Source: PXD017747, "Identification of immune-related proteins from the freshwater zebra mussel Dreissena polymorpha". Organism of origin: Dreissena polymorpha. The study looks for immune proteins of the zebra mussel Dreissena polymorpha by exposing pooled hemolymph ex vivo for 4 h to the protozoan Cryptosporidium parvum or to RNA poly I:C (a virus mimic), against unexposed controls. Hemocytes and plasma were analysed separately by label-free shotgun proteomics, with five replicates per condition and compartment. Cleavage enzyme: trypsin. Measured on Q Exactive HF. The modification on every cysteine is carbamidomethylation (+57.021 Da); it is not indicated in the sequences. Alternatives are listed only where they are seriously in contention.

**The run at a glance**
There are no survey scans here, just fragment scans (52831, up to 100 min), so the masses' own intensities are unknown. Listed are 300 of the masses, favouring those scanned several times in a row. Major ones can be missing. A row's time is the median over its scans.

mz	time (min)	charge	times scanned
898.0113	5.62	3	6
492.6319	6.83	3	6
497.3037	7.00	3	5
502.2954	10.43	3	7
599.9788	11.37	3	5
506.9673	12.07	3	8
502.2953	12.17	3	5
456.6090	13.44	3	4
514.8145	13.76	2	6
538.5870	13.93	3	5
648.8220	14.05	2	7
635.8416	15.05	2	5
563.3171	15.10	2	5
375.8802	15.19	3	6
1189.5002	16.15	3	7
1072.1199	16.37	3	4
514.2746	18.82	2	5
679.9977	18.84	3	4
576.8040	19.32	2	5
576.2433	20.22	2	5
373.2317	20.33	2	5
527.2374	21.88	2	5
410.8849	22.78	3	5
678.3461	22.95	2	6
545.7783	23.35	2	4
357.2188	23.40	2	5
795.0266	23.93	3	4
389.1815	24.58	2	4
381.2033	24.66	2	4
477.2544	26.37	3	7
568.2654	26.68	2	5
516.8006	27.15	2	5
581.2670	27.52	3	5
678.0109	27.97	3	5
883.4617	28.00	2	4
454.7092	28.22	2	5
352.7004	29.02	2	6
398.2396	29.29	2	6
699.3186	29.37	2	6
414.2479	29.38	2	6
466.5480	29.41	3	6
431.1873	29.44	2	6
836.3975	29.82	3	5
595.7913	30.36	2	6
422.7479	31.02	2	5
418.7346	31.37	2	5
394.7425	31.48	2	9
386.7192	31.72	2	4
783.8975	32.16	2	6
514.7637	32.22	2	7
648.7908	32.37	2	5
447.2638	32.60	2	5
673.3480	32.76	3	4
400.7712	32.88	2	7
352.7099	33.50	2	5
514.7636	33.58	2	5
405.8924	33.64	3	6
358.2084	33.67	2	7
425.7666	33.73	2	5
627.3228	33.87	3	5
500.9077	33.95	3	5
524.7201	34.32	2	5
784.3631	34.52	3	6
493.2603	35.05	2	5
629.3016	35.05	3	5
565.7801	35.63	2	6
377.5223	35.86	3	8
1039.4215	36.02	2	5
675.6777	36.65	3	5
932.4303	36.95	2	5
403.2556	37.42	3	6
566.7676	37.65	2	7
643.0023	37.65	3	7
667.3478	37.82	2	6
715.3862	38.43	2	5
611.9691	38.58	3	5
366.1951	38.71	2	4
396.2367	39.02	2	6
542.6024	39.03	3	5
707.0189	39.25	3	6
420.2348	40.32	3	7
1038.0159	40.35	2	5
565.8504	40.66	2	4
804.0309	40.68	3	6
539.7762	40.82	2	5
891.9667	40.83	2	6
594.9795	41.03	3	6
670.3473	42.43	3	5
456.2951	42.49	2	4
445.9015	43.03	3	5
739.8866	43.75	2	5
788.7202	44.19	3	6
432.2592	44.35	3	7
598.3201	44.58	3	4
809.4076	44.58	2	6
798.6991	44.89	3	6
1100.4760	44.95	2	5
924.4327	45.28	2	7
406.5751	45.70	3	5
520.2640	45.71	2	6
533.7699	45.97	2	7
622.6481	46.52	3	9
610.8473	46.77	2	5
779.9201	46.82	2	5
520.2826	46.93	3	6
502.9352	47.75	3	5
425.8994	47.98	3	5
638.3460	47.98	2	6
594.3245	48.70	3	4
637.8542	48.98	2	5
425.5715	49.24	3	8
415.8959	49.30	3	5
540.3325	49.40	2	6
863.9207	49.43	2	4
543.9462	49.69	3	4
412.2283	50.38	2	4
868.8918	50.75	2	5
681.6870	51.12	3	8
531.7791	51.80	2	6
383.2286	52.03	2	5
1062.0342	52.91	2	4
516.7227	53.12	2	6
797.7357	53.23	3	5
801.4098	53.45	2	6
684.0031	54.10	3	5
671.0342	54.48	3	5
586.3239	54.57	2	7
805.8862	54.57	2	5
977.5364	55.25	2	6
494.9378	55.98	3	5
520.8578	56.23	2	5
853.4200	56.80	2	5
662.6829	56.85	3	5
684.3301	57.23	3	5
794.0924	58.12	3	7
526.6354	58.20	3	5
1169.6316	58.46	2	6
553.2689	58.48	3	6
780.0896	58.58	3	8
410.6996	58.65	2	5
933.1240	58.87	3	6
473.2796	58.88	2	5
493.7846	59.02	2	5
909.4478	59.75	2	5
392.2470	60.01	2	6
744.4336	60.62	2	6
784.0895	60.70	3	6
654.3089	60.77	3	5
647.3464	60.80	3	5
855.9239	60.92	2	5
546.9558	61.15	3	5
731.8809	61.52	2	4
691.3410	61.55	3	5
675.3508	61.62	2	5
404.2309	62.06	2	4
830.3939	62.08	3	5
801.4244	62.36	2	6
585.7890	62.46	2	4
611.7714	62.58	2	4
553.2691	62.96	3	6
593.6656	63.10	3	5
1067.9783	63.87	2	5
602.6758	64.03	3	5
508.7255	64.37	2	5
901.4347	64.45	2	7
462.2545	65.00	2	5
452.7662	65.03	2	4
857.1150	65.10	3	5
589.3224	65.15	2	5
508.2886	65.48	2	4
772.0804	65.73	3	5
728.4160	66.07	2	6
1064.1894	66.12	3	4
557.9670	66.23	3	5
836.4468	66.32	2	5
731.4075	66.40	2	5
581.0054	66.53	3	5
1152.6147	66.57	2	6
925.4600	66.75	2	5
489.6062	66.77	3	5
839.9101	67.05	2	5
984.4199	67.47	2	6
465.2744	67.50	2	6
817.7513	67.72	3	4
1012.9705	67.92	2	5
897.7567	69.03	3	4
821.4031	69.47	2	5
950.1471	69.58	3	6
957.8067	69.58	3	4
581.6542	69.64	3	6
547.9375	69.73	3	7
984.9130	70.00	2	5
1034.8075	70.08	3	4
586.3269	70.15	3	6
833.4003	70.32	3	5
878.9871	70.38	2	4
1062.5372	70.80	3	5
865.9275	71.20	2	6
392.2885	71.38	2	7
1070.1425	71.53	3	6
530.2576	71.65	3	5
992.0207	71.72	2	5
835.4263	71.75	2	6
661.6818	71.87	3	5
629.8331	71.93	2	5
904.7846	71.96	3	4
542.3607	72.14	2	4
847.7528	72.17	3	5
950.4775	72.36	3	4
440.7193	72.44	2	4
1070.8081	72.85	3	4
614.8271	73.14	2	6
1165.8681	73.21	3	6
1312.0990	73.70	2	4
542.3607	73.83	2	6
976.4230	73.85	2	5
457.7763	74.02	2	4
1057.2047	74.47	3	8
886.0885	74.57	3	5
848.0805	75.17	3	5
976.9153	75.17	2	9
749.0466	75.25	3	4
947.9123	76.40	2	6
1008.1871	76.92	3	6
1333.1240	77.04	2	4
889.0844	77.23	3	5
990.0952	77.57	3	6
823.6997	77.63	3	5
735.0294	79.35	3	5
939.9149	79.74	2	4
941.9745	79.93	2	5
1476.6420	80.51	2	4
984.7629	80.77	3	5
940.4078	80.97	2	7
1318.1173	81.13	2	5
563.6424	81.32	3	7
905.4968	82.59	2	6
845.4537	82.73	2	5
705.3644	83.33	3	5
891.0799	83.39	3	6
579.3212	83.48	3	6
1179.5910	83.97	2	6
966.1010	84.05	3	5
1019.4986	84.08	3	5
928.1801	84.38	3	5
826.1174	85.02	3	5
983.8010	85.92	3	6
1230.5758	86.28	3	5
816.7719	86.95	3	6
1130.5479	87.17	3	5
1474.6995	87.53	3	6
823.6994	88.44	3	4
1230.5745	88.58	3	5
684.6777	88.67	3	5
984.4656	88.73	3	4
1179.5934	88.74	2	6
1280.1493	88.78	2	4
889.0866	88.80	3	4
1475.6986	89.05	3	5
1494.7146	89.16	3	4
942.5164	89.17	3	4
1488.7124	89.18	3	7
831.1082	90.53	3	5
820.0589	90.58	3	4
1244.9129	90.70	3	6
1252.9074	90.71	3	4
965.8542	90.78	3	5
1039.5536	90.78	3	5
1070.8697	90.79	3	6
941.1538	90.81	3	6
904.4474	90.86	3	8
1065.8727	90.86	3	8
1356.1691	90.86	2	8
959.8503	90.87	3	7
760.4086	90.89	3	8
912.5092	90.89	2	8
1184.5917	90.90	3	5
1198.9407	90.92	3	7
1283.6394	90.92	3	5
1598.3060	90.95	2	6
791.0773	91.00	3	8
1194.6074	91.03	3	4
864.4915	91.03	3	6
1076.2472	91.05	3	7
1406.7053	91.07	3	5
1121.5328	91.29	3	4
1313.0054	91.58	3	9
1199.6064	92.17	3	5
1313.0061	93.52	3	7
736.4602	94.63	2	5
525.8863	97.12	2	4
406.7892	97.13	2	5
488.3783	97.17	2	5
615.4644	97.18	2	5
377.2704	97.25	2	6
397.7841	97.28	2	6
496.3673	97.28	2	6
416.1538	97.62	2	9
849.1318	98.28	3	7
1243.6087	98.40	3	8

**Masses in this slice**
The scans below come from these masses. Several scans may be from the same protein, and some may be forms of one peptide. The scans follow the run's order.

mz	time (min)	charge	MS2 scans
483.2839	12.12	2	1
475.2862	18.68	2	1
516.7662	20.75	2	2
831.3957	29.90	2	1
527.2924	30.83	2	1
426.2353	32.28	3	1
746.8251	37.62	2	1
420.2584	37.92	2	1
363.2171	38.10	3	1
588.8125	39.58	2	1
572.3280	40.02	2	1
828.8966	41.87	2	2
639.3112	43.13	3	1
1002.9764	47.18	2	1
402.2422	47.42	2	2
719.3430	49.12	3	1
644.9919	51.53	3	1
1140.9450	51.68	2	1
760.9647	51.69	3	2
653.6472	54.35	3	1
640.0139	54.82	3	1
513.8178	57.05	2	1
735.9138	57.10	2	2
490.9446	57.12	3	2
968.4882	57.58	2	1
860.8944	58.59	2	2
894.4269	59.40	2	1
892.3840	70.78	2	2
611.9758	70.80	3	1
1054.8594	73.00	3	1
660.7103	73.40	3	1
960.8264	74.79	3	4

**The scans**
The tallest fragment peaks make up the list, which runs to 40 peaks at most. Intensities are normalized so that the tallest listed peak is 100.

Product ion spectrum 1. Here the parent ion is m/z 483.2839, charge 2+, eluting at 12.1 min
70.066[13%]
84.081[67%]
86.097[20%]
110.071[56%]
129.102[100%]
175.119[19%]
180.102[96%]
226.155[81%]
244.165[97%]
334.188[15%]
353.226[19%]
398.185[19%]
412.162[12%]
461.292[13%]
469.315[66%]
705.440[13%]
Candidates:
  LM[+15.9949]HVPKPK, near certain
Source protein: Ribosomal protein (DPMN_054621, A0A9D4CQ79)
Labelled peaks: 129.102 y1-H2O, 244.165 y2, 226.155 y2-H2O, 84.081 immonium K-NH3, 469.315 y4, 110.071 immonium H, 86.097 immonium L/I, 398.185 b3, 353.226 y6^2, 334.188 b3-CH4SO, 705.440 y6, 70.066 immonium P

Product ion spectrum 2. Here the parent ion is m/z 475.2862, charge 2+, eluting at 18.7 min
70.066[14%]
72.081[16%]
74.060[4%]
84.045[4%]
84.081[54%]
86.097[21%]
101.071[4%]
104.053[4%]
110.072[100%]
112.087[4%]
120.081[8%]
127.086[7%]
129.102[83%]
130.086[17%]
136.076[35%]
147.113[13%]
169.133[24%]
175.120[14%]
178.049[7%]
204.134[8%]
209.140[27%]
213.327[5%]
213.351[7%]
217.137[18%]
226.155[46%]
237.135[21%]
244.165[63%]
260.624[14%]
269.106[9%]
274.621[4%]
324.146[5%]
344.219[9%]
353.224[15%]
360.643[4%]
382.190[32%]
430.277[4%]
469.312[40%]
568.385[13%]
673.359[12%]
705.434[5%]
Against scan 1, the neutral mass is about 16.00 Da lighter. Recurring here: scan 1's y2, y4, y6 and y6^2. Shifted by that mass: scan 1's b3 to 382.190.
Candidates:
  LMHVPKPK, near certain
Source protein: Ribosomal protein (DPMN_054621, A0A9D4CQ79)
Labelled peaks: 110.072 immonium H, 129.102 y1-H2O, 244.165 y2, 84.081 immonium K-NH3, 226.155 y2-H2O, 469.312 y4, 382.190 b3, 209.140 int HV-CO, 86.097 immonium L/I, 237.135 int HV, 217.137 a2, 130.086 y1-NH3, 72.081 immonium V, 353.224 y6^2, 70.066 immonium P, 568.385 y5, 147.113 y1, 269.106 int MH, 705.434 y6, 104.053 immonium M

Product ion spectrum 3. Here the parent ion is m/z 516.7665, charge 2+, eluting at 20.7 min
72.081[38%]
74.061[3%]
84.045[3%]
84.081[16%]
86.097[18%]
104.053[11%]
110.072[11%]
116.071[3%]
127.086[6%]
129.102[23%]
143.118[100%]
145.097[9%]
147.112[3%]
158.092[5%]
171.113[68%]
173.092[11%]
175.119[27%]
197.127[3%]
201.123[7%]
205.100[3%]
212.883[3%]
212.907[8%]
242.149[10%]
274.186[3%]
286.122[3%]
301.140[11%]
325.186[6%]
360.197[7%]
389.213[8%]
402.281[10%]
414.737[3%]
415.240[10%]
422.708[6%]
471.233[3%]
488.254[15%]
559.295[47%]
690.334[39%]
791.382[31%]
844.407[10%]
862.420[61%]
Candidates:
  AVATMAQNAR, near certain
Source protein: NADH-ubiquinone oxidoreductase 75 kDa subunit, mitochondrial (DPMN_161257, A0A9D4IPI0)
Labelled peaks: 143.118 a2, 171.113 b2, 862.420 y8, 559.295 y5, 690.334 y6, 72.081 immonium V, 791.382 y7, 175.119 y1, 488.254 y4, 104.053 immonium M, 173.092 int AT, 242.149 b3, 844.407 y8-H2O, 145.097 int AT-CO, 360.197 y3, 325.186 b4-H2O, 422.708 y8-H2O^2, 158.092 y1-NH3, 84.045 immonium Q-NH3, 74.061 immonium T, 471.233 y4-NH3

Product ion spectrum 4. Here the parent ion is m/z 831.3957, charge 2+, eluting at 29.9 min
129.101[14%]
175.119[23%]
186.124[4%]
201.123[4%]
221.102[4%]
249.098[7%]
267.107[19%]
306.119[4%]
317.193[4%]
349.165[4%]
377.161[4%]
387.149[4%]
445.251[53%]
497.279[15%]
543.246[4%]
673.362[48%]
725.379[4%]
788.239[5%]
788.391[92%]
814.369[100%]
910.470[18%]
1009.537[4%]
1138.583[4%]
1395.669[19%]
Candidates: no confident match

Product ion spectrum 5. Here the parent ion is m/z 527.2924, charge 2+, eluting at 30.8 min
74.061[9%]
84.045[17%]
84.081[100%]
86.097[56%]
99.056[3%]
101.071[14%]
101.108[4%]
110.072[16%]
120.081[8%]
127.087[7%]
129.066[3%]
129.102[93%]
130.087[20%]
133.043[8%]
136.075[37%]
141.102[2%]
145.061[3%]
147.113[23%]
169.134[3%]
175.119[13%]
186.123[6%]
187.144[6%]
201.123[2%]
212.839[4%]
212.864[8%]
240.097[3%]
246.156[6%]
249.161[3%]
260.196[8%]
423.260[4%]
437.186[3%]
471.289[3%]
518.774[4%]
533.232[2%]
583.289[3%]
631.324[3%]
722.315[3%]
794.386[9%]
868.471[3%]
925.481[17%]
Candidates:
  KGTALCYLK, near certain
Source protein: STI1/HOP DP domain-containing protein (DPMN_087679, A0A9D4QVU0)
Labelled peaks: 84.081 immonium K-NH3, 129.102 y1-H2O, 86.097 immonium L/I, 136.075 immonium Y, 147.113 y1, 130.087 y1-NH3, 925.481 y8, 794.386 b7, 74.061 immonium T, 260.196 y2, 133.043 immonium C(cam), 186.123 b2, 101.108 a1, 423.260 y3, 518.774 precursor-NH3^2, 583.289 y4, 631.324 b6, 437.186 int LCY, 471.289 b5, 868.471 y7

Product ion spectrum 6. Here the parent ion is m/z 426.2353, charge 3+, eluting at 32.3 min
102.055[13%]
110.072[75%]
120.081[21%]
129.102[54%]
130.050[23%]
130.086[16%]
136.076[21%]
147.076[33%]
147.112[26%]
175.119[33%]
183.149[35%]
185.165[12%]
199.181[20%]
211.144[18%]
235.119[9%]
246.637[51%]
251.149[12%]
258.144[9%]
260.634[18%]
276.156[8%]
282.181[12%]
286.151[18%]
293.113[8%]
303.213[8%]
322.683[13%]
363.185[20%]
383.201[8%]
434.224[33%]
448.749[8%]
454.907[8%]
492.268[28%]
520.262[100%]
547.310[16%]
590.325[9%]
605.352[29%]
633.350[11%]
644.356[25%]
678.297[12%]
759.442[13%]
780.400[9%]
Candidates:
  [+42.0106]-SRPHIPIASEK, very likely
Source protein: HIG1 domain-containing protein (DPMN_002012, A0A9D4RTH3)
Labelled peaks: 520.262 b4, 110.072 immonium H, 129.102 y1-H2O, 183.149 int IP-CO, 434.224 y4, 605.352 a5, 492.268 b9-H2O^2, 147.112 y1, 644.356 y6, 130.050 b1, 363.185 y3, 286.151 b2, 211.144 int IP, 260.634 b4^2, 130.086 y1-NH3, 547.310 y5, 322.683 y6^2, 102.055 a1, 282.181 int PIA, 251.149 int HI, 633.350 b5, 258.144 y2-H2O, 235.119 int PH, 276.156 y2, 383.201 b3

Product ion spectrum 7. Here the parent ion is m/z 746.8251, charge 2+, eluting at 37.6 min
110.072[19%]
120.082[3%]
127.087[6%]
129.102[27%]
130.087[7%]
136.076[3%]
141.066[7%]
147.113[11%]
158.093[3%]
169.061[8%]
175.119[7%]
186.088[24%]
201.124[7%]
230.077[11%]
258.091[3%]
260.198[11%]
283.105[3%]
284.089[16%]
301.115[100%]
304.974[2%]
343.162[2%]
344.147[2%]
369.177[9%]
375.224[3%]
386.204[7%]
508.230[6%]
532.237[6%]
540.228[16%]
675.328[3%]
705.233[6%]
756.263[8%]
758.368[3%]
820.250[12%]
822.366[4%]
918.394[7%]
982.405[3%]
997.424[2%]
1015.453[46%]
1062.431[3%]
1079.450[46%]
Candidates:
  ANDLPCM[+15.9949]NADDLK, near certain
Source protein: Ribosomal protein (DPMN_054621, A0A9D4CQ79)
Labelled peaks: 301.115 b3, 1079.450 y9, 1015.453 y9-CH4SO, 129.102 y1-H2O, 186.088 b2, 284.089 b3-NH3, 540.228 y9^2, 230.077 int ND, 260.198 y2, 147.113 y1, 169.061 b2-NH3, 918.394 y8-CH4SO, 130.087 y1-NH3, 508.230 y9-CH4SO^2, 705.233 int PCM[+15.9949]NAD, 822.366 y7, 675.328 y6, 758.368 y7-CH4SO, 283.105 b3-H2O, 258.091 int PC, 982.405 y8, 158.093 a2, 375.224 y3, 1062.431 y9-NH3, 344.147 int DDL, 343.162 int NDL

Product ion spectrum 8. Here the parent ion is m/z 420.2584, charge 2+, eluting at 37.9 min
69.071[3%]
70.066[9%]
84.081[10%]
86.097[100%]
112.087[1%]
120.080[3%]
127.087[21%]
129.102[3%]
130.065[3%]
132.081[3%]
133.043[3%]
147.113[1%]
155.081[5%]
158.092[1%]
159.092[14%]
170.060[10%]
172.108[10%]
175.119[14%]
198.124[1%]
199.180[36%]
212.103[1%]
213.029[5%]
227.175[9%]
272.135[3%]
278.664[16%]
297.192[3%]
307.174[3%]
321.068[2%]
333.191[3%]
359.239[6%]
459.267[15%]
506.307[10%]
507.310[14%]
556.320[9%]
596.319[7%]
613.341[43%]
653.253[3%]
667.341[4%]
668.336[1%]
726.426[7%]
Candidates:
  ILGPGLNR, near certain
Source protein: Ribosomal protein (DPMN_054621, A0A9D4CQ79)
Labelled peaks: 86.097 immonium L/I, 613.341 y6, 199.180 a2, 127.087 int GP-CO, 278.664 y5^2, 459.267 y4, 175.119 y1, 70.066 immonium P, 556.320 y5, 227.175 b2, 726.426 y7, 596.319 y6-NH3, 155.081 int GP, 307.174 y6^2, 272.135 y2-NH3, 212.103 int GPG, 158.092 y1-NH3, 112.087 immonium R-NH3

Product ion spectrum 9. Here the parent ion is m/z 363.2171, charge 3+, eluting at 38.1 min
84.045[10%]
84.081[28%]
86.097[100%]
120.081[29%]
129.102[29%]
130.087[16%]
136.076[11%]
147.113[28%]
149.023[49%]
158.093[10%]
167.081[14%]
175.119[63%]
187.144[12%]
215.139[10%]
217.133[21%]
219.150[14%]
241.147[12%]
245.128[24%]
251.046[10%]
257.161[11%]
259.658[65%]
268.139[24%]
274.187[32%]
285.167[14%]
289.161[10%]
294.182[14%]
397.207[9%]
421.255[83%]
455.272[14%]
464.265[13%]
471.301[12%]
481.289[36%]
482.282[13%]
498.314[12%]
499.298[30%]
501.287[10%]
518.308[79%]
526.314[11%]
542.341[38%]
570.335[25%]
Candidates:
  QRLTAPFVR, near certain
Source protein: NADH-ubiquinone oxidoreductase 75 kDa subunit, mitochondrial (DPMN_161257, A0A9D4IPI0)
Labelled peaks: 86.097 immonium L/I, 421.255 y3, 518.308 y4, 259.658 y4^2, 175.119 y1, 542.341 a5, 481.289 b4-H2O, 274.187 y2, 499.298 b4, 120.081 immonium F, 570.335 b5, 268.139 b2-NH3, 245.128 int PF, 217.133 int PF-CO, 285.167 b2, 471.301 a4, 241.147 b4-H2O^2, 187.144 int LT-CO, 257.161 y2-NH3, 215.139 int LT, 158.093 y1-NH3, 84.045 immonium Q-NH3

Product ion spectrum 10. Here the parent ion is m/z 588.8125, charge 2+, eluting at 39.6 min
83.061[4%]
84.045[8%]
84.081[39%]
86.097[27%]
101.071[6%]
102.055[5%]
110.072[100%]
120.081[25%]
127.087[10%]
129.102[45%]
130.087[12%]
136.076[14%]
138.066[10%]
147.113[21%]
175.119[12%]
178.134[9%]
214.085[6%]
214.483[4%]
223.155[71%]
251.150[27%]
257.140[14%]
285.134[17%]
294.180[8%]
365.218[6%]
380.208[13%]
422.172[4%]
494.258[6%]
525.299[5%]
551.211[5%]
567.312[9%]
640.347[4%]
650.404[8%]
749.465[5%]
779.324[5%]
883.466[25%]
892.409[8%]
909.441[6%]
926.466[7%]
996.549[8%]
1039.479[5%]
Candidates:
  HIFNK[+43.0058]EAFK, very likely
Source protein: Glyoxylate reductase/hydroxypyruvate reductase (DPMN_168429, A0A9D4IZM8)
Labelled peaks: 110.072 immonium H, 223.155 a2, 129.102 y1-H2O, 84.081 immonium K-NH3, 86.097 immonium L/I, 251.150 b2, 120.081 immonium F, 147.113 y1, 380.208 b3-H2O, 130.087 y1-NH3, 84.045 immonium E-H2O, 294.180 y2, 926.466 y7, 494.258 y4, 909.441 y7-NH3, 365.218 y3, 102.055 immonium E

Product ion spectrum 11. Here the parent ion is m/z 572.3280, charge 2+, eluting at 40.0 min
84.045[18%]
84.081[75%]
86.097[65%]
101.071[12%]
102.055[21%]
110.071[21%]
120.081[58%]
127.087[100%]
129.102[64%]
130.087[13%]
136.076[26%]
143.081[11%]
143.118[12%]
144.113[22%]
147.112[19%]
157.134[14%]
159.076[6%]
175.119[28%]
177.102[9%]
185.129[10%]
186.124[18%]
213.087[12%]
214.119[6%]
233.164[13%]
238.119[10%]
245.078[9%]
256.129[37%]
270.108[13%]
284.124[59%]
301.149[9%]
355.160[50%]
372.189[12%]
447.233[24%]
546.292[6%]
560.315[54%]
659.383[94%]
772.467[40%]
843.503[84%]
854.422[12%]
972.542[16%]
Candidates:
  K[+43.0058]EAIVINTGR, likely
  [+43.0058]-KEAIVINTGR, long shot
Source protein: Glyoxylate reductase/hydroxypyruvate reductase (DPMN_168429, A0A9D4IZM8)
Labelled peaks, assuming the first: 659.383 y6, 843.503 y8, 86.097 immonium L/I, 284.124 b2-NH3, 560.315 y5, 355.160 b3-NH3, 772.467 y7, 175.119 y1, 447.233 y4, 144.113 a1, 102.055 immonium E, 84.045 immonium E-H2O, 972.542 y9, 157.134 int AI-CO, 372.189 b3, 185.129 int AI, 301.149 b2, 159.076 int TG

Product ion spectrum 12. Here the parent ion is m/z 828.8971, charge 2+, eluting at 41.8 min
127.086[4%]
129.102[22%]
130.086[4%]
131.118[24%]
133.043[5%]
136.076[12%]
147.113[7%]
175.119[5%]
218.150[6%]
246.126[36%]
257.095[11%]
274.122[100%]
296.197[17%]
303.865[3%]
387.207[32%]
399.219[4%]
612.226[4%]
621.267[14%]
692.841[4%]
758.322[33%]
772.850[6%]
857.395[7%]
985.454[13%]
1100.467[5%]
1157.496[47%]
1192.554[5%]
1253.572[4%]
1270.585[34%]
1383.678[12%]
Candidates:
  ICILGDQVHCDQAK, near certain
Source protein: Ribosomal protein (DPMN_054621, A0A9D4CQ79)
Labelled peaks: 274.122 b2, 1157.496 y10, 246.126 a2, 1270.585 y11, 758.322 y6, 387.207 b3, 129.102 y1-H2O, 621.267 y5, 985.454 y8, 1383.678 y12, 857.395 y7, 147.113 y1, 218.150 y2, 1100.467 y9, 133.043 immonium C(cam), 1253.572 y11-NH3, 130.086 y1-NH3

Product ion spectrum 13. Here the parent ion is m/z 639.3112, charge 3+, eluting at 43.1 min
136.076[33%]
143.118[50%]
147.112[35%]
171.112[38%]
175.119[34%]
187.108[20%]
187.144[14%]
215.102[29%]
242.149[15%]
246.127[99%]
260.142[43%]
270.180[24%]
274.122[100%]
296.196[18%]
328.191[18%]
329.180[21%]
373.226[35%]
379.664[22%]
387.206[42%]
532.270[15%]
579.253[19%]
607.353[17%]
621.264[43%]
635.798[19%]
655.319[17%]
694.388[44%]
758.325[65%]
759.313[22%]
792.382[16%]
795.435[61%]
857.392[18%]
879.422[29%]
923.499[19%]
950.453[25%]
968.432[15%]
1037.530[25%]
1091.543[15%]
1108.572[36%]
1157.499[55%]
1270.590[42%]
Compared with scan 12, the neutral mass is about 259.13 Da heavier. Shared peaks include that scan's y1, y5, y6, y7, y10 and y11.
Candidates:
  MKICILGDQVHCDQAK, near certain
Source protein: Ribosomal protein (DPMN_054621, A0A9D4CQ79)
Labelled peaks: 758.325 y6, 1157.499 y10, 260.142 b2, 621.264 y5, 1270.590 y11, 387.206 int ICI, 147.112 y1, 373.226 b3, 379.664 y6^2, 329.180 y3-NH3, 635.798 y11^2, 579.253 y10^2, 857.392 y7, 968.432 y8-NH3

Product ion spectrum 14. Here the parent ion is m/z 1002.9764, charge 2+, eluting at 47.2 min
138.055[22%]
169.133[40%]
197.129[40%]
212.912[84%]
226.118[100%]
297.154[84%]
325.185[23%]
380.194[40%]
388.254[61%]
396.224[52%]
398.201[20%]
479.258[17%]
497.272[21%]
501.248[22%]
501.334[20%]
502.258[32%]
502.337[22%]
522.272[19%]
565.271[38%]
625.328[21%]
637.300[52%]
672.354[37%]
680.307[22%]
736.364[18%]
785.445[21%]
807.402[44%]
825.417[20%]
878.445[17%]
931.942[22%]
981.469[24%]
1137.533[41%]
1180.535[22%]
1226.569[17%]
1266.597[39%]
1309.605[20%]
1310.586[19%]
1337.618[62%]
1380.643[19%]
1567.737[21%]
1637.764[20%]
Candidates: unknown

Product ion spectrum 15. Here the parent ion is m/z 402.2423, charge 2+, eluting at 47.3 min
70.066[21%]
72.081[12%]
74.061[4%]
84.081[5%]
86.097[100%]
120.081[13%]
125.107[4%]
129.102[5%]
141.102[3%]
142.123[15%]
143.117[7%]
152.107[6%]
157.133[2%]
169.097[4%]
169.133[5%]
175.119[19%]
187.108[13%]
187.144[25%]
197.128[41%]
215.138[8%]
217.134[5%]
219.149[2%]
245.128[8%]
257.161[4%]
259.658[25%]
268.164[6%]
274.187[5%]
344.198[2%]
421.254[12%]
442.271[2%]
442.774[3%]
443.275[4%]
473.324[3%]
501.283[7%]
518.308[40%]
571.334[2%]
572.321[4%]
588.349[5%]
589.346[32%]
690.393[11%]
Against scan 9, the neutral mass is about 284.16 Da lighter. Shared peaks include scan 9's y1, y2, y3, y4 and y4^2. Moved by the same mass: that scan's b4 to 215.138 (b2 here).
Candidates:
  LTAPFVR, near certain
Source protein: NADH-ubiquinone oxidoreductase 75 kDa subunit, mitochondrial (DPMN_161257, A0A9D4IPI0)
Labelled peaks: 86.097 immonium L/I, 197.128 b2-H2O, 518.308 y4, 589.346 y5, 259.658 y4^2, 187.144 a2, 70.066 immonium P, 175.119 y1, 120.081 immonium F, 72.081 immonium V, 421.254 y3, 690.393 y6, 245.128 int PF, 215.138 b2, 501.283 y4-NH3, 268.164 b3-H2O, 274.187 y2, 217.134 int PF-CO, 169.097 int AP, 572.321 y5-NH3, 257.161 y2-NH3, 74.061 immonium T, 141.102 int AP-CO, 344.198 int PFV

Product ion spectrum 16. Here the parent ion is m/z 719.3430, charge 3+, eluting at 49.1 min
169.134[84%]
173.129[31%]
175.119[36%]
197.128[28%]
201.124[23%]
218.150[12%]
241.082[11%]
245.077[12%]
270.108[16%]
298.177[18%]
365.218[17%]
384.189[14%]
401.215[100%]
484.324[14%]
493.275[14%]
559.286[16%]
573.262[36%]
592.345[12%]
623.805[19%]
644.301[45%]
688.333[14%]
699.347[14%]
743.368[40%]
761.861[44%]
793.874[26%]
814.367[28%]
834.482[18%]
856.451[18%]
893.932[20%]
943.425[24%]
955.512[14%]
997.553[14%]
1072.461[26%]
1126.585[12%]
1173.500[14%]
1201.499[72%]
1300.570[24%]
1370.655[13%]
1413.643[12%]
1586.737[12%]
Candidates:
  RLENADDEEEVLVAGDPER, near certain
Source protein: Malate dehydrogenase (DPMN_081455, A0A9D3Y841)
Labelled peaks: 401.215 y3, 1201.499 b10, 644.301 y6, 743.368 y7, 175.119 y1, 573.262 y5, 814.367 b7, 1072.461 b9, 943.425 b8, 1300.570 b11, 856.451 y8, 1173.500 a10, 699.347 b6, 955.512 y9, 384.189 y3-NH3, 1413.643 b12, 245.077 int DE
Probable second peptide in the scan: GDPVTVSEDEEYNKVQFAK (3+), giving 218.150 y2, 270.108 b3, 365.218 y3, 493.275 y4, 592.345 y5, 834.482 y7, 997.553 y8, 1126.585 y9, 1370.655 y11, 1586.737 y13

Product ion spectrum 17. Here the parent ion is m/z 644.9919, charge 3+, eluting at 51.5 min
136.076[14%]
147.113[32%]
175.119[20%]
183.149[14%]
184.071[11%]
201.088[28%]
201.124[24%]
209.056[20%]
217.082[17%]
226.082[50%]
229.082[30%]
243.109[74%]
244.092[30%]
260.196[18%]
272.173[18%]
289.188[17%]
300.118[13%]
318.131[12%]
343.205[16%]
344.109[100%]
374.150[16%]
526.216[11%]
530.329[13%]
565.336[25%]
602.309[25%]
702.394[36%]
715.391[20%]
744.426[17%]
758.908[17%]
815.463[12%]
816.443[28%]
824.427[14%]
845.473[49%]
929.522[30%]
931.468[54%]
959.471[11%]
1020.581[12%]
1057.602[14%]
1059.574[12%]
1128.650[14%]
Candidates: no reliable match

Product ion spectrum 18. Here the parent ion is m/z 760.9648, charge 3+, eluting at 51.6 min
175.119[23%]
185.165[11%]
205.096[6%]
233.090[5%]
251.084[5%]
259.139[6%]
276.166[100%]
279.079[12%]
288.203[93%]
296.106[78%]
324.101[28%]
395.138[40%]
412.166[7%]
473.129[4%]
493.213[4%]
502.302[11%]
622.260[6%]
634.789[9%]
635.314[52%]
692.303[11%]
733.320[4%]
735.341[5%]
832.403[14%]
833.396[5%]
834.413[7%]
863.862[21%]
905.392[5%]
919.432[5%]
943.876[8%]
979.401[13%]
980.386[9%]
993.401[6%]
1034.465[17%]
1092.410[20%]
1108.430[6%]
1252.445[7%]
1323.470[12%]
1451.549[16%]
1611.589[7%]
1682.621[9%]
Candidates:
  CYACPMDDTTCRDPFDTR, very likely
Source protein: Protein quiver (DPMN_185847, A0A9D4DPE0)
Labelled peaks: 276.166 y2, 296.106 a2, 635.314 y5, 395.138 b3, 324.101 b2, 175.119 y1, 863.862 y14^2, 979.401 y16^2, 692.303 y11^2, 634.789 y10^2, 943.876 y15^2, 259.139 y2-NH3, 733.320 y6-NH3

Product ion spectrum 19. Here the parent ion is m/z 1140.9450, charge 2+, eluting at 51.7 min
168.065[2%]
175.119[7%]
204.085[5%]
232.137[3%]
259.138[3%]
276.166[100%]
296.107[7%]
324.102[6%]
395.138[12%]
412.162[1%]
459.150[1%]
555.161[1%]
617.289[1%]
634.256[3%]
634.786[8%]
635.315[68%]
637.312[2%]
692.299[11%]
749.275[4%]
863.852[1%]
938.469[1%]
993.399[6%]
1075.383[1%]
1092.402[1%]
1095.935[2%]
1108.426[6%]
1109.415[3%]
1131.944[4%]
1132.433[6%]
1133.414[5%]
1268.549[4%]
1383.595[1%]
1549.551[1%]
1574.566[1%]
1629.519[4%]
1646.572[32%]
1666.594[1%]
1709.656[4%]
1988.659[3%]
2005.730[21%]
Same neutral mass as scan 18, at another charge and at about the same time. The peaks in common include that scan's b2, b3, y1, y2, y5, y10^2, y11^2 and y14^2.
Candidates:
  CYACPMDDTTCRDPFDTR, very likely
Source protein: Protein quiver (DPMN_185847, A0A9D4DPE0)
Labelled peaks: 276.166 y2, 635.315 y5, 1646.572 b13, 2005.730 b16, 395.138 b3, 692.299 y11^2, 634.786 y10^2, 175.119 y1, 296.107 a2, 324.102 b2, 1132.433 precursor-NH3^2, 1131.944 precursor-H2O^2, 259.138 y2-NH3, 1383.595 y11, 555.161 b4, 863.852 y14^2, 459.150 int PMDD

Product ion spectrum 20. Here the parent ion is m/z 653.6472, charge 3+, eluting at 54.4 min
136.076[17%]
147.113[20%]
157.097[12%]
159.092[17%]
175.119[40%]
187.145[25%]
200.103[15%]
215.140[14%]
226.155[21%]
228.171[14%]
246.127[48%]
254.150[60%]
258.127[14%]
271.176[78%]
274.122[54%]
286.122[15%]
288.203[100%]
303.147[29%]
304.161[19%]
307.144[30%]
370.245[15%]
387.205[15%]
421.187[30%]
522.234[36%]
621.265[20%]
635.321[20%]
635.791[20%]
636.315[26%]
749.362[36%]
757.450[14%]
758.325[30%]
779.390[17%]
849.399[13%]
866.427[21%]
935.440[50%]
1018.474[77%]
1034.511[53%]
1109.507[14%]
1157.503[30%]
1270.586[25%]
Candidates:
  MK[+43.0058]ICILGDQVHCDQAK, toss-up
Source protein: Ribosomal protein (DPMN_054621, A0A9D4CQ79), if the peptide is right
Labelled peaks: 1157.503 y10, 758.325 y6, 303.147 b2, 1270.586 y11, 621.265 y5, 635.791 y11^2, 147.113 y1, 286.122 b2-NH3, 200.103 b3-NH3^2

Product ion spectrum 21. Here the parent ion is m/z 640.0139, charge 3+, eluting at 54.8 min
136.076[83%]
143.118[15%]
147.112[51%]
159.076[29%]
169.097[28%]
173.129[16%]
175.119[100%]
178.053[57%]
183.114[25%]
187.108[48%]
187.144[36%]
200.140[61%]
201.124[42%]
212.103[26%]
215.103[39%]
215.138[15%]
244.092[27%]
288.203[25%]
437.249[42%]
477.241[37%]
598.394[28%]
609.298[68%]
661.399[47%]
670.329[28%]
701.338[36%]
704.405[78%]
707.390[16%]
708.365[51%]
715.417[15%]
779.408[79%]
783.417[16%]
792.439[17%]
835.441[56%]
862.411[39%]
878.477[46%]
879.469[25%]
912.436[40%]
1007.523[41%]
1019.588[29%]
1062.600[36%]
Candidates:
  NIHSAFLKEVAVGDVYR, near certain
Source protein: Glyoxylate reductase/hydroxypyruvate reductase (DPMN_168429, A0A9D4IZM8)
Labelled peaks: 175.119 y1, 136.076 immonium Y, 779.408 y7, 609.298 y5, 200.140 a2, 708.365 y6, 878.477 y8, 437.249 y3, 1007.523 y9, 670.329 b6, 783.417 b7

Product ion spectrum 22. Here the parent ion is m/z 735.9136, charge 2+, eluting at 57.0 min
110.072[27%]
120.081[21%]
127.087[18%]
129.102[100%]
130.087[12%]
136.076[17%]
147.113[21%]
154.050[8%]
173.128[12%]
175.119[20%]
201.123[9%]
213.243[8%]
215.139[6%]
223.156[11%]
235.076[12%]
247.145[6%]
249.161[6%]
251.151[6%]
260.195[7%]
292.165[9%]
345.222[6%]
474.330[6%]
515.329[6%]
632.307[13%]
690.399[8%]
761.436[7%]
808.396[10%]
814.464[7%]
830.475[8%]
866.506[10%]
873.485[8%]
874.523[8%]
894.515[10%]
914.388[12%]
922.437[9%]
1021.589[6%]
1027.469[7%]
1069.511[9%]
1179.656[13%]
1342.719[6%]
Candidates:
  KYSAFLASETLIK, near certain
Source protein: Ribosomal protein (DPMN_054621, A0A9D4CQ79)
Labelled peaks: 129.102 y1-H2O, 147.113 y1, 120.081 immonium F, 136.076 immonium Y, 1179.656 y11, 130.087 y1-NH3, 292.165 b2, 874.523 y8, 690.399 y6, 260.195 y2, 761.436 y7, 474.330 y4, 1021.589 y9, 1342.719 y12

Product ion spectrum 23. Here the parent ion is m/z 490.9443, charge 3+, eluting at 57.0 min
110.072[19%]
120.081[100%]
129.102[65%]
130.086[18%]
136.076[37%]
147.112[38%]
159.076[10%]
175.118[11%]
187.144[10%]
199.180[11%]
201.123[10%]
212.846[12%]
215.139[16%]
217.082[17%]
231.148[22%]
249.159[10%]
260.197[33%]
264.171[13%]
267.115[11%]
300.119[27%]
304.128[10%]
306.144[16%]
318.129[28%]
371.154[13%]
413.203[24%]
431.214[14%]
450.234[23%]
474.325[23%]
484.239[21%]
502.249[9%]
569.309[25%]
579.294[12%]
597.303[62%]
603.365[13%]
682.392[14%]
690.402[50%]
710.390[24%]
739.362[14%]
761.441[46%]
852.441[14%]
Same neutral mass as scan 22, in a different charge state and at about the same time. Recurring here: scan 22's y1, y2, y4, y6 and y7.
Candidates:
  KYSAFLASETLIK, near certain
Source protein: Ribosomal protein (DPMN_054621, A0A9D4CQ79)
Labelled peaks: 120.081 immonium F, 129.102 y1-H2O, 597.303 b5, 690.402 y6, 761.441 y7, 147.112 y1, 136.076 immonium Y, 260.197 y2, 318.129 int SET, 300.119 int SET-H2O, 569.309 a5, 710.390 b6, 474.325 y4, 450.234 b4, 130.086 y1-NH3, 217.082 int SE, 215.139 int TL, 306.144 int SAF, 431.214 int SETL, 682.392 a6, 264.171 a2, 603.365 y5, 579.294 b5-H2O, 159.076 int SA, 187.144 y3^2

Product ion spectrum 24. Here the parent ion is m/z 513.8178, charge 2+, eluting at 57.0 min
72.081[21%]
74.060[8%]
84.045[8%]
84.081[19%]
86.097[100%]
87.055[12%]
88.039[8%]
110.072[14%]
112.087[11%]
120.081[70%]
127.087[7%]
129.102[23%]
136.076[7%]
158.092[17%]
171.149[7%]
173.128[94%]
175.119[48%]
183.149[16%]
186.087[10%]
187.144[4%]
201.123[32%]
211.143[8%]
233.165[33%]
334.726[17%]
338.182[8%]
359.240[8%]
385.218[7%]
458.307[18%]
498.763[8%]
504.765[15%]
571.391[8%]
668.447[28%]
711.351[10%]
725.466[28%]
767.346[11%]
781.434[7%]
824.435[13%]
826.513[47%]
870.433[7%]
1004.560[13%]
Candidates:
  SLTGPIVLAR, near certain
Source protein: Uncharacterized protein (DPMN_151092, A0A9D4J2N0)
Labelled peaks: 86.097 immonium L/I, 173.128 a2, 175.119 y1, 826.513 y8, 201.123 b2, 725.466 y7, 668.447 y6, 72.081 immonium V, 458.307 y4, 158.092 y1-NH3, 334.726 y6^2, 183.149 int PI-CO, 112.087 immonium R-NH3, 571.391 y5, 211.143 int PI, 74.060 immonium T, 359.240 y3

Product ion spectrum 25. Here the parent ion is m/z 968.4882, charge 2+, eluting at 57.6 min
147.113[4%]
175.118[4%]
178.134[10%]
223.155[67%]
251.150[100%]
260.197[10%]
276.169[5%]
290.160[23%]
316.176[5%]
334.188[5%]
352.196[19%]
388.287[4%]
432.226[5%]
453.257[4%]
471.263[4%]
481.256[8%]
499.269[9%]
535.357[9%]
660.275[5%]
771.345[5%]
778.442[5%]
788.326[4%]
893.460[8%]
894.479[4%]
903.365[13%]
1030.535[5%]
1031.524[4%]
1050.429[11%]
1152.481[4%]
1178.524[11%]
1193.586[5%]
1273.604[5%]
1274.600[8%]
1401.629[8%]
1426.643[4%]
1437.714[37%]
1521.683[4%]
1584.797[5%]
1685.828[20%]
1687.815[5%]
Candidates:
  HLTFPFYHDQDFKIK, likely
Labelled peaks: 251.150 b2, 223.155 a2, 1437.714 y11, 1685.828 y13, 352.196 b3, 260.197 y2, 499.269 b4, 535.357 y4, 1401.629 b11, 481.256 b4-H2O, 893.460 y7, 1030.535 y8, 334.188 b3-H2O, 1193.586 y9, 660.275 int PFYHD, 1584.797 y12, 276.169 int FK, 778.442 y6, 147.113 y1, 388.287 y3

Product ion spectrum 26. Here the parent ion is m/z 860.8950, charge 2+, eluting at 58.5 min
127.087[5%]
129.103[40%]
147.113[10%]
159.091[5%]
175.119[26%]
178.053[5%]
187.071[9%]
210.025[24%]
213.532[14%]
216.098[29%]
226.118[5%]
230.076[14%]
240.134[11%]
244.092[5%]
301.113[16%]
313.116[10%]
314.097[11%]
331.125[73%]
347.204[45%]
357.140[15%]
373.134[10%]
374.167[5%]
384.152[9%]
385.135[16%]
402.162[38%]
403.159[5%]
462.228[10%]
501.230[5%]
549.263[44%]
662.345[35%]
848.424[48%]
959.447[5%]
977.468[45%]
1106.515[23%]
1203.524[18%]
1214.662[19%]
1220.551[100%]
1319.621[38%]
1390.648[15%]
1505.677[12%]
Candidates:
  TNDAVNEEWISDATR, near certain
Source protein: NADH-ubiquinone oxidoreductase 75 kDa subunit, mitochondrial (DPMN_161257, A0A9D4IPI0)
Labelled peaks: 1220.551 y10, 331.125 b3, 848.424 y7, 347.204 y3, 977.468 y8, 549.263 y5, 402.162 b4, 1319.621 y11, 662.345 y6, 216.098 b2, 175.119 y1, 1106.515 y9, 1203.524 y10-NH3, 385.135 b4-NH3, 301.113 int NDA, 1390.648 y12, 230.076 int ND, 1505.677 y13, 314.097 b3-NH3, 313.116 b3-H2O, 462.228 y4, 373.134 int NEE, 384.152 b4-H2O, 187.071 int DA, 244.092 int NE, 501.230 b5, 374.167 a4, 159.091 immonium W

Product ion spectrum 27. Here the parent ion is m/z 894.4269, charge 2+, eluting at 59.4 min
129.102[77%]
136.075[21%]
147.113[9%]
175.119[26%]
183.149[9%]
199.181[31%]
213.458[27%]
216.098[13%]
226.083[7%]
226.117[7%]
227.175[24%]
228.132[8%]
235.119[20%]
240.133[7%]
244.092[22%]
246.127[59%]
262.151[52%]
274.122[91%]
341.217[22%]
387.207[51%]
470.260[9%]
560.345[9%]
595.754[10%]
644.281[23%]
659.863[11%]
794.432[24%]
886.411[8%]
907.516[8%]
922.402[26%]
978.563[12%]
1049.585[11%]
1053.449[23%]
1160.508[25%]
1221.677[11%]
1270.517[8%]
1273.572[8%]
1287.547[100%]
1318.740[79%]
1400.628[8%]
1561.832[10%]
Candidates:
  CIILPHMGSNTWDSR with an M+1 precursor, near certain
Source protein: Glyoxylate reductase/hydroxypyruvate reductase (DPMN_168429, A0A9D4IZM8)
Labelled peaks: 1287.547 y11, 274.122 b2, 246.127 a2, 262.151 y2, 387.207 b3, 199.181 int II-CO, 175.119 y1, 922.402 y8, 227.175 int II, 1053.449 y9, 644.281 y11^2, 235.119 int PH, 216.098 int NT, 595.754 y10^2, 1270.517 y11-NH3, 1400.628 y12

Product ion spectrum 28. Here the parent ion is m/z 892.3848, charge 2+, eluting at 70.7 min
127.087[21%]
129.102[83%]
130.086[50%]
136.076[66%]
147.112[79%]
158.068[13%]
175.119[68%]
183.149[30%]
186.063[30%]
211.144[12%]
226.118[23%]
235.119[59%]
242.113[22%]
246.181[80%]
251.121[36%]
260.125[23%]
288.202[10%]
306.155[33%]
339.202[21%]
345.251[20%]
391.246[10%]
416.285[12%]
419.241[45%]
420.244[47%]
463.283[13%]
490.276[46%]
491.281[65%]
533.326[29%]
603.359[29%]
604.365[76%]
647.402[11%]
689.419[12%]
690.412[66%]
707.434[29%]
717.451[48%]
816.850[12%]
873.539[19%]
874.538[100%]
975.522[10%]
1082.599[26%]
Candidates: none found

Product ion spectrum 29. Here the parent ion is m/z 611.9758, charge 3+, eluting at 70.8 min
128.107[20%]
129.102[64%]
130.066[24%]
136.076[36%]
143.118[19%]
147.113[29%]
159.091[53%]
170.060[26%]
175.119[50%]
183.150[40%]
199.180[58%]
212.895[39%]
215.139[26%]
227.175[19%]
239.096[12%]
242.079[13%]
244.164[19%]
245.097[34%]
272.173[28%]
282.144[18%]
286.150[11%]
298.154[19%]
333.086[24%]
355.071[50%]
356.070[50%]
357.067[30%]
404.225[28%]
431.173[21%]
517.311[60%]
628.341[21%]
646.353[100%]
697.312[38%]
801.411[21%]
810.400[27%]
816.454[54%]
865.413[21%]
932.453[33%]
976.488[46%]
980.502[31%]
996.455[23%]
Candidates:
  WKPM[+15.9949]WLCGIELTQR, very likely
Source protein: Glyoxylate reductase/hydroxypyruvate reductase (DPMN_168429, A0A9D4IZM8)
Labelled peaks: 646.353 y5, 517.311 y4, 816.454 y7, 159.091 immonium W, 175.119 y1, 976.488 y8, 404.225 y3, 431.173 int PM[+15.9949]W, 628.341 y5-H2O, 298.154 b2-NH3, 286.150 y2-NH3

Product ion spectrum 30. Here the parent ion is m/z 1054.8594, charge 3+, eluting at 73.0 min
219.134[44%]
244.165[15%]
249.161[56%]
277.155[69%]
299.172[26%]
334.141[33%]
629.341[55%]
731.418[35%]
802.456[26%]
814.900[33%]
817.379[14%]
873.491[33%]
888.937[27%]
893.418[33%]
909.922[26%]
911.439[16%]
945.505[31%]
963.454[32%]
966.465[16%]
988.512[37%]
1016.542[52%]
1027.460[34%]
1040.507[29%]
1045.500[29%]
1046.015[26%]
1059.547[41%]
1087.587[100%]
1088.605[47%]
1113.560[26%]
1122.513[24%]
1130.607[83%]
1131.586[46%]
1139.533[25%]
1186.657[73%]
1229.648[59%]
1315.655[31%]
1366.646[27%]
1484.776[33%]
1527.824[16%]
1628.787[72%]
Candidates:
  YLVDSEWKLDSNQPTKADGAGVENNVITV, toss-up
Source protein: 5'-AMP-activated protein kinase subunit beta-1 (DPMN_093875, A0A9D4L4X5), if the peptide is right
Labelled peaks: 277.155 b2, 249.161 a2, 219.134 y2, 988.512 b17^2, 893.418 b7, 1366.646 b25^2, 888.937 b15^2, 1046.015 b18^2

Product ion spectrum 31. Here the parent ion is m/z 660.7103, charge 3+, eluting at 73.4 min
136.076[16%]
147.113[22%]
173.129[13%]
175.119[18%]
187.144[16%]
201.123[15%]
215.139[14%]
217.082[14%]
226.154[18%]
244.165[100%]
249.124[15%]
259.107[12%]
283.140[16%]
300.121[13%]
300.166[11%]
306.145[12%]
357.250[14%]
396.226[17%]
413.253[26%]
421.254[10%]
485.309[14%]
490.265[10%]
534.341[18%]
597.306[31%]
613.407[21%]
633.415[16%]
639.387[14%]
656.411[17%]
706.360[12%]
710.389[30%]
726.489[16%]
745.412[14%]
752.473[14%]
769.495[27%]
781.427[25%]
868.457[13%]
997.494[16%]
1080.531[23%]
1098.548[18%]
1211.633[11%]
Compared with scan 23, the neutral mass is about 509.30 Da heavier. Recurring here: scan 23's b5, b6 and y1. Shifted by that mass: scan 23's y2 to 769.495 (y6 here).
Candidates:
  KYSAFLASETLIK[+43.0058]QIPK, very likely
Source protein: Ribosomal protein (DPMN_054621, A0A9D4CQ79)
Labelled peaks: 244.165 y2, 597.306 b5, 710.389 b6, 769.495 y6, 413.253 int IK[+43.0058]Q, 781.427 b7, 1080.531 b10-H2O, 147.113 y1, 226.154 y2-H2O, 1098.548 b10, 656.411 y5, 997.494 b9, 187.144 int TL-CO, 136.076 immonium Y, 357.250 y3, 217.082 int SE, 752.473 y6-NH3, 485.309 y4, 639.387 y5-NH3, 215.139 int TL, 868.457 b8, 306.145 int SAF, 300.166 int K[+43.0058]Q, 1211.633 b11

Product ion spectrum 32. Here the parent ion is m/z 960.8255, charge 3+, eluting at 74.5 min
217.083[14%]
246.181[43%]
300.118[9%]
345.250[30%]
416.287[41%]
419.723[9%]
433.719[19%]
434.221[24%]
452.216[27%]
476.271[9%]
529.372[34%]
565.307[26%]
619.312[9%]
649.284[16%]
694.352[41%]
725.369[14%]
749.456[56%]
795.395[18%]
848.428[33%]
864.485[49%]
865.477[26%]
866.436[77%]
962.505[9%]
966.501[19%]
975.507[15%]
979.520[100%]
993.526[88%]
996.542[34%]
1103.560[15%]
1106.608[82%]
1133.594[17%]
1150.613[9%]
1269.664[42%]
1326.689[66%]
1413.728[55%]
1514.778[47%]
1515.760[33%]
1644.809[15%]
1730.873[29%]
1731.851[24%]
Candidates: no peptide assigned

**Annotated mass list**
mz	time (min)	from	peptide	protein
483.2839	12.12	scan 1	LM[+15.9949]HVPKPK	Ribosomal protein (A0A9D4CQ79)
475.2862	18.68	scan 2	LMHVPKPK	Ribosomal protein (A0A9D4CQ79)
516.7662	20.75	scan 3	AVATMAQNAR	NADH-ubiquinone oxidoreductase 75 kDa subunit, mitochondrial (A0A9D4IPI0)
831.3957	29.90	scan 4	not assigned	-
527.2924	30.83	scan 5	KGTALCYLK	STI1/HOP DP domain-containing protein (A0A9D4QVU0)
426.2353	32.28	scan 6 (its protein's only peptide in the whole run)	[+42.0106]-SRPHIPIASEK	HIG1 domain-containing protein (A0A9D4RTH3) (rests on one peptide)
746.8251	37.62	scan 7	ANDLPCM[+15.9949]NADDLK	Ribosomal protein (A0A9D4CQ79)
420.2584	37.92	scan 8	ILGPGLNR	Ribosomal protein (A0A9D4CQ79)
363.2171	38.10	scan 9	QRLTAPFVR	NADH-ubiquinone oxidoreductase 75 kDa subunit, mitochondrial (A0A9D4IPI0)
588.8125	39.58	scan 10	HIFNK[+43.0058]EAFK	Glyoxylate reductase/hydroxypyruvate reductase (A0A9D4IZM8)
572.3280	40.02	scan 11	K[+43.0058]EAIVINTGR (site uncertain)	Glyoxylate reductase/hydroxypyruvate reductase (A0A9D4IZM8)
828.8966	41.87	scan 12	ICILGDQVHCDQAK	Ribosomal protein (A0A9D4CQ79)
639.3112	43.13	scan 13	MKICILGDQVHCDQAK	Ribosomal protein (A0A9D4CQ79)
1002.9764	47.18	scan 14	not assigned	-
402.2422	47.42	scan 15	LTAPFVR	NADH-ubiquinone oxidoreductase 75 kDa subunit, mitochondrial (A0A9D4IPI0)
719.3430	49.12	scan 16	RLENADDEEEVLVAGDPER	Malate dehydrogenase (A0A9D3Y841)
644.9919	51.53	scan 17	not assigned	-
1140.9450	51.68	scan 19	CYACPMDDTTCRDPFDTR	Protein quiver (A0A9D4DPE0)
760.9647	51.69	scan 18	CYACPMDDTTCRDPFDTR	Protein quiver (A0A9D4DPE0)
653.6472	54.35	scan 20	MK[+43.0058]ICILGDQVHCDQAK (only a guess)	Ribosomal protein (A0A9D4CQ79), if the peptide is right
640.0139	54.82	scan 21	NIHSAFLKEVAVGDVYR	Glyoxylate reductase/hydroxypyruvate reductase (A0A9D4IZM8)
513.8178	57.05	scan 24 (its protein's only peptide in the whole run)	SLTGPIVLAR	Uncharacterized protein (A0A9D4J2N0) (rests on one peptide)
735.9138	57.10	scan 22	KYSAFLASETLIK	Ribosomal protein (A0A9D4CQ79)
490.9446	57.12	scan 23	KYSAFLASETLIK	Ribosomal protein (A0A9D4CQ79)
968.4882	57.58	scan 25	HLTFPFYHDQDFKIK (uncertain)	-
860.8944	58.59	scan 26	TNDAVNEEWISDATR	NADH-ubiquinone oxidoreductase 75 kDa subunit, mitochondrial (A0A9D4IPI0)
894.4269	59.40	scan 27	CIILPHMGSNTWDSR with an M+1 precursor	Glyoxylate reductase/hydroxypyruvate reductase (A0A9D4IZM8)
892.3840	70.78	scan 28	not assigned	-
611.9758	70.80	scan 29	WKPM[+15.9949]WLCGIELTQR	Glyoxylate reductase/hydroxypyruvate reductase (A0A9D4IZM8)
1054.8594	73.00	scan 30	YLVDSEWKLDSNQPTKADGAGVENNVITV (uncertain)	5'-AMP-activated protein kinase subunit beta-1 (A0A9D4L4X5), if the peptide is right
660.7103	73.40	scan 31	KYSAFLASETLIK[+43.0058]QIPK	Ribosomal protein (A0A9D4CQ79)
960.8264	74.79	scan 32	not assigned	-

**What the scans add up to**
- Scans 1, 2, 7, 8, 12, 13, 22, 23 and 31: 7 peptides of Ribosomal protein (DPMN_054621, A0A9D4CQ79). These scans cover residues 50-86 and 101-125 of its 212 residues. Scan 20 may belong here too.
- Scans 3, 9, 15 and 26: 4 peptides of NADH-ubiquinone oxidoreductase 75 kDa subunit, mitochondrial (DPMN_161257, A0A9D4IPI0). These scans cover residues 281-295, 304-312 and 496-505 of its 722 residues.
- Scans 10, 11, 21, 27 and 29: 5 peptides of Glyoxylate reductase/hydroxypyruvate reductase (DPMN_168429, A0A9D4IZM8). These scans cover residues 139-152, 221-229, 233-242, 285-299 and 309-325 of its 325 residues.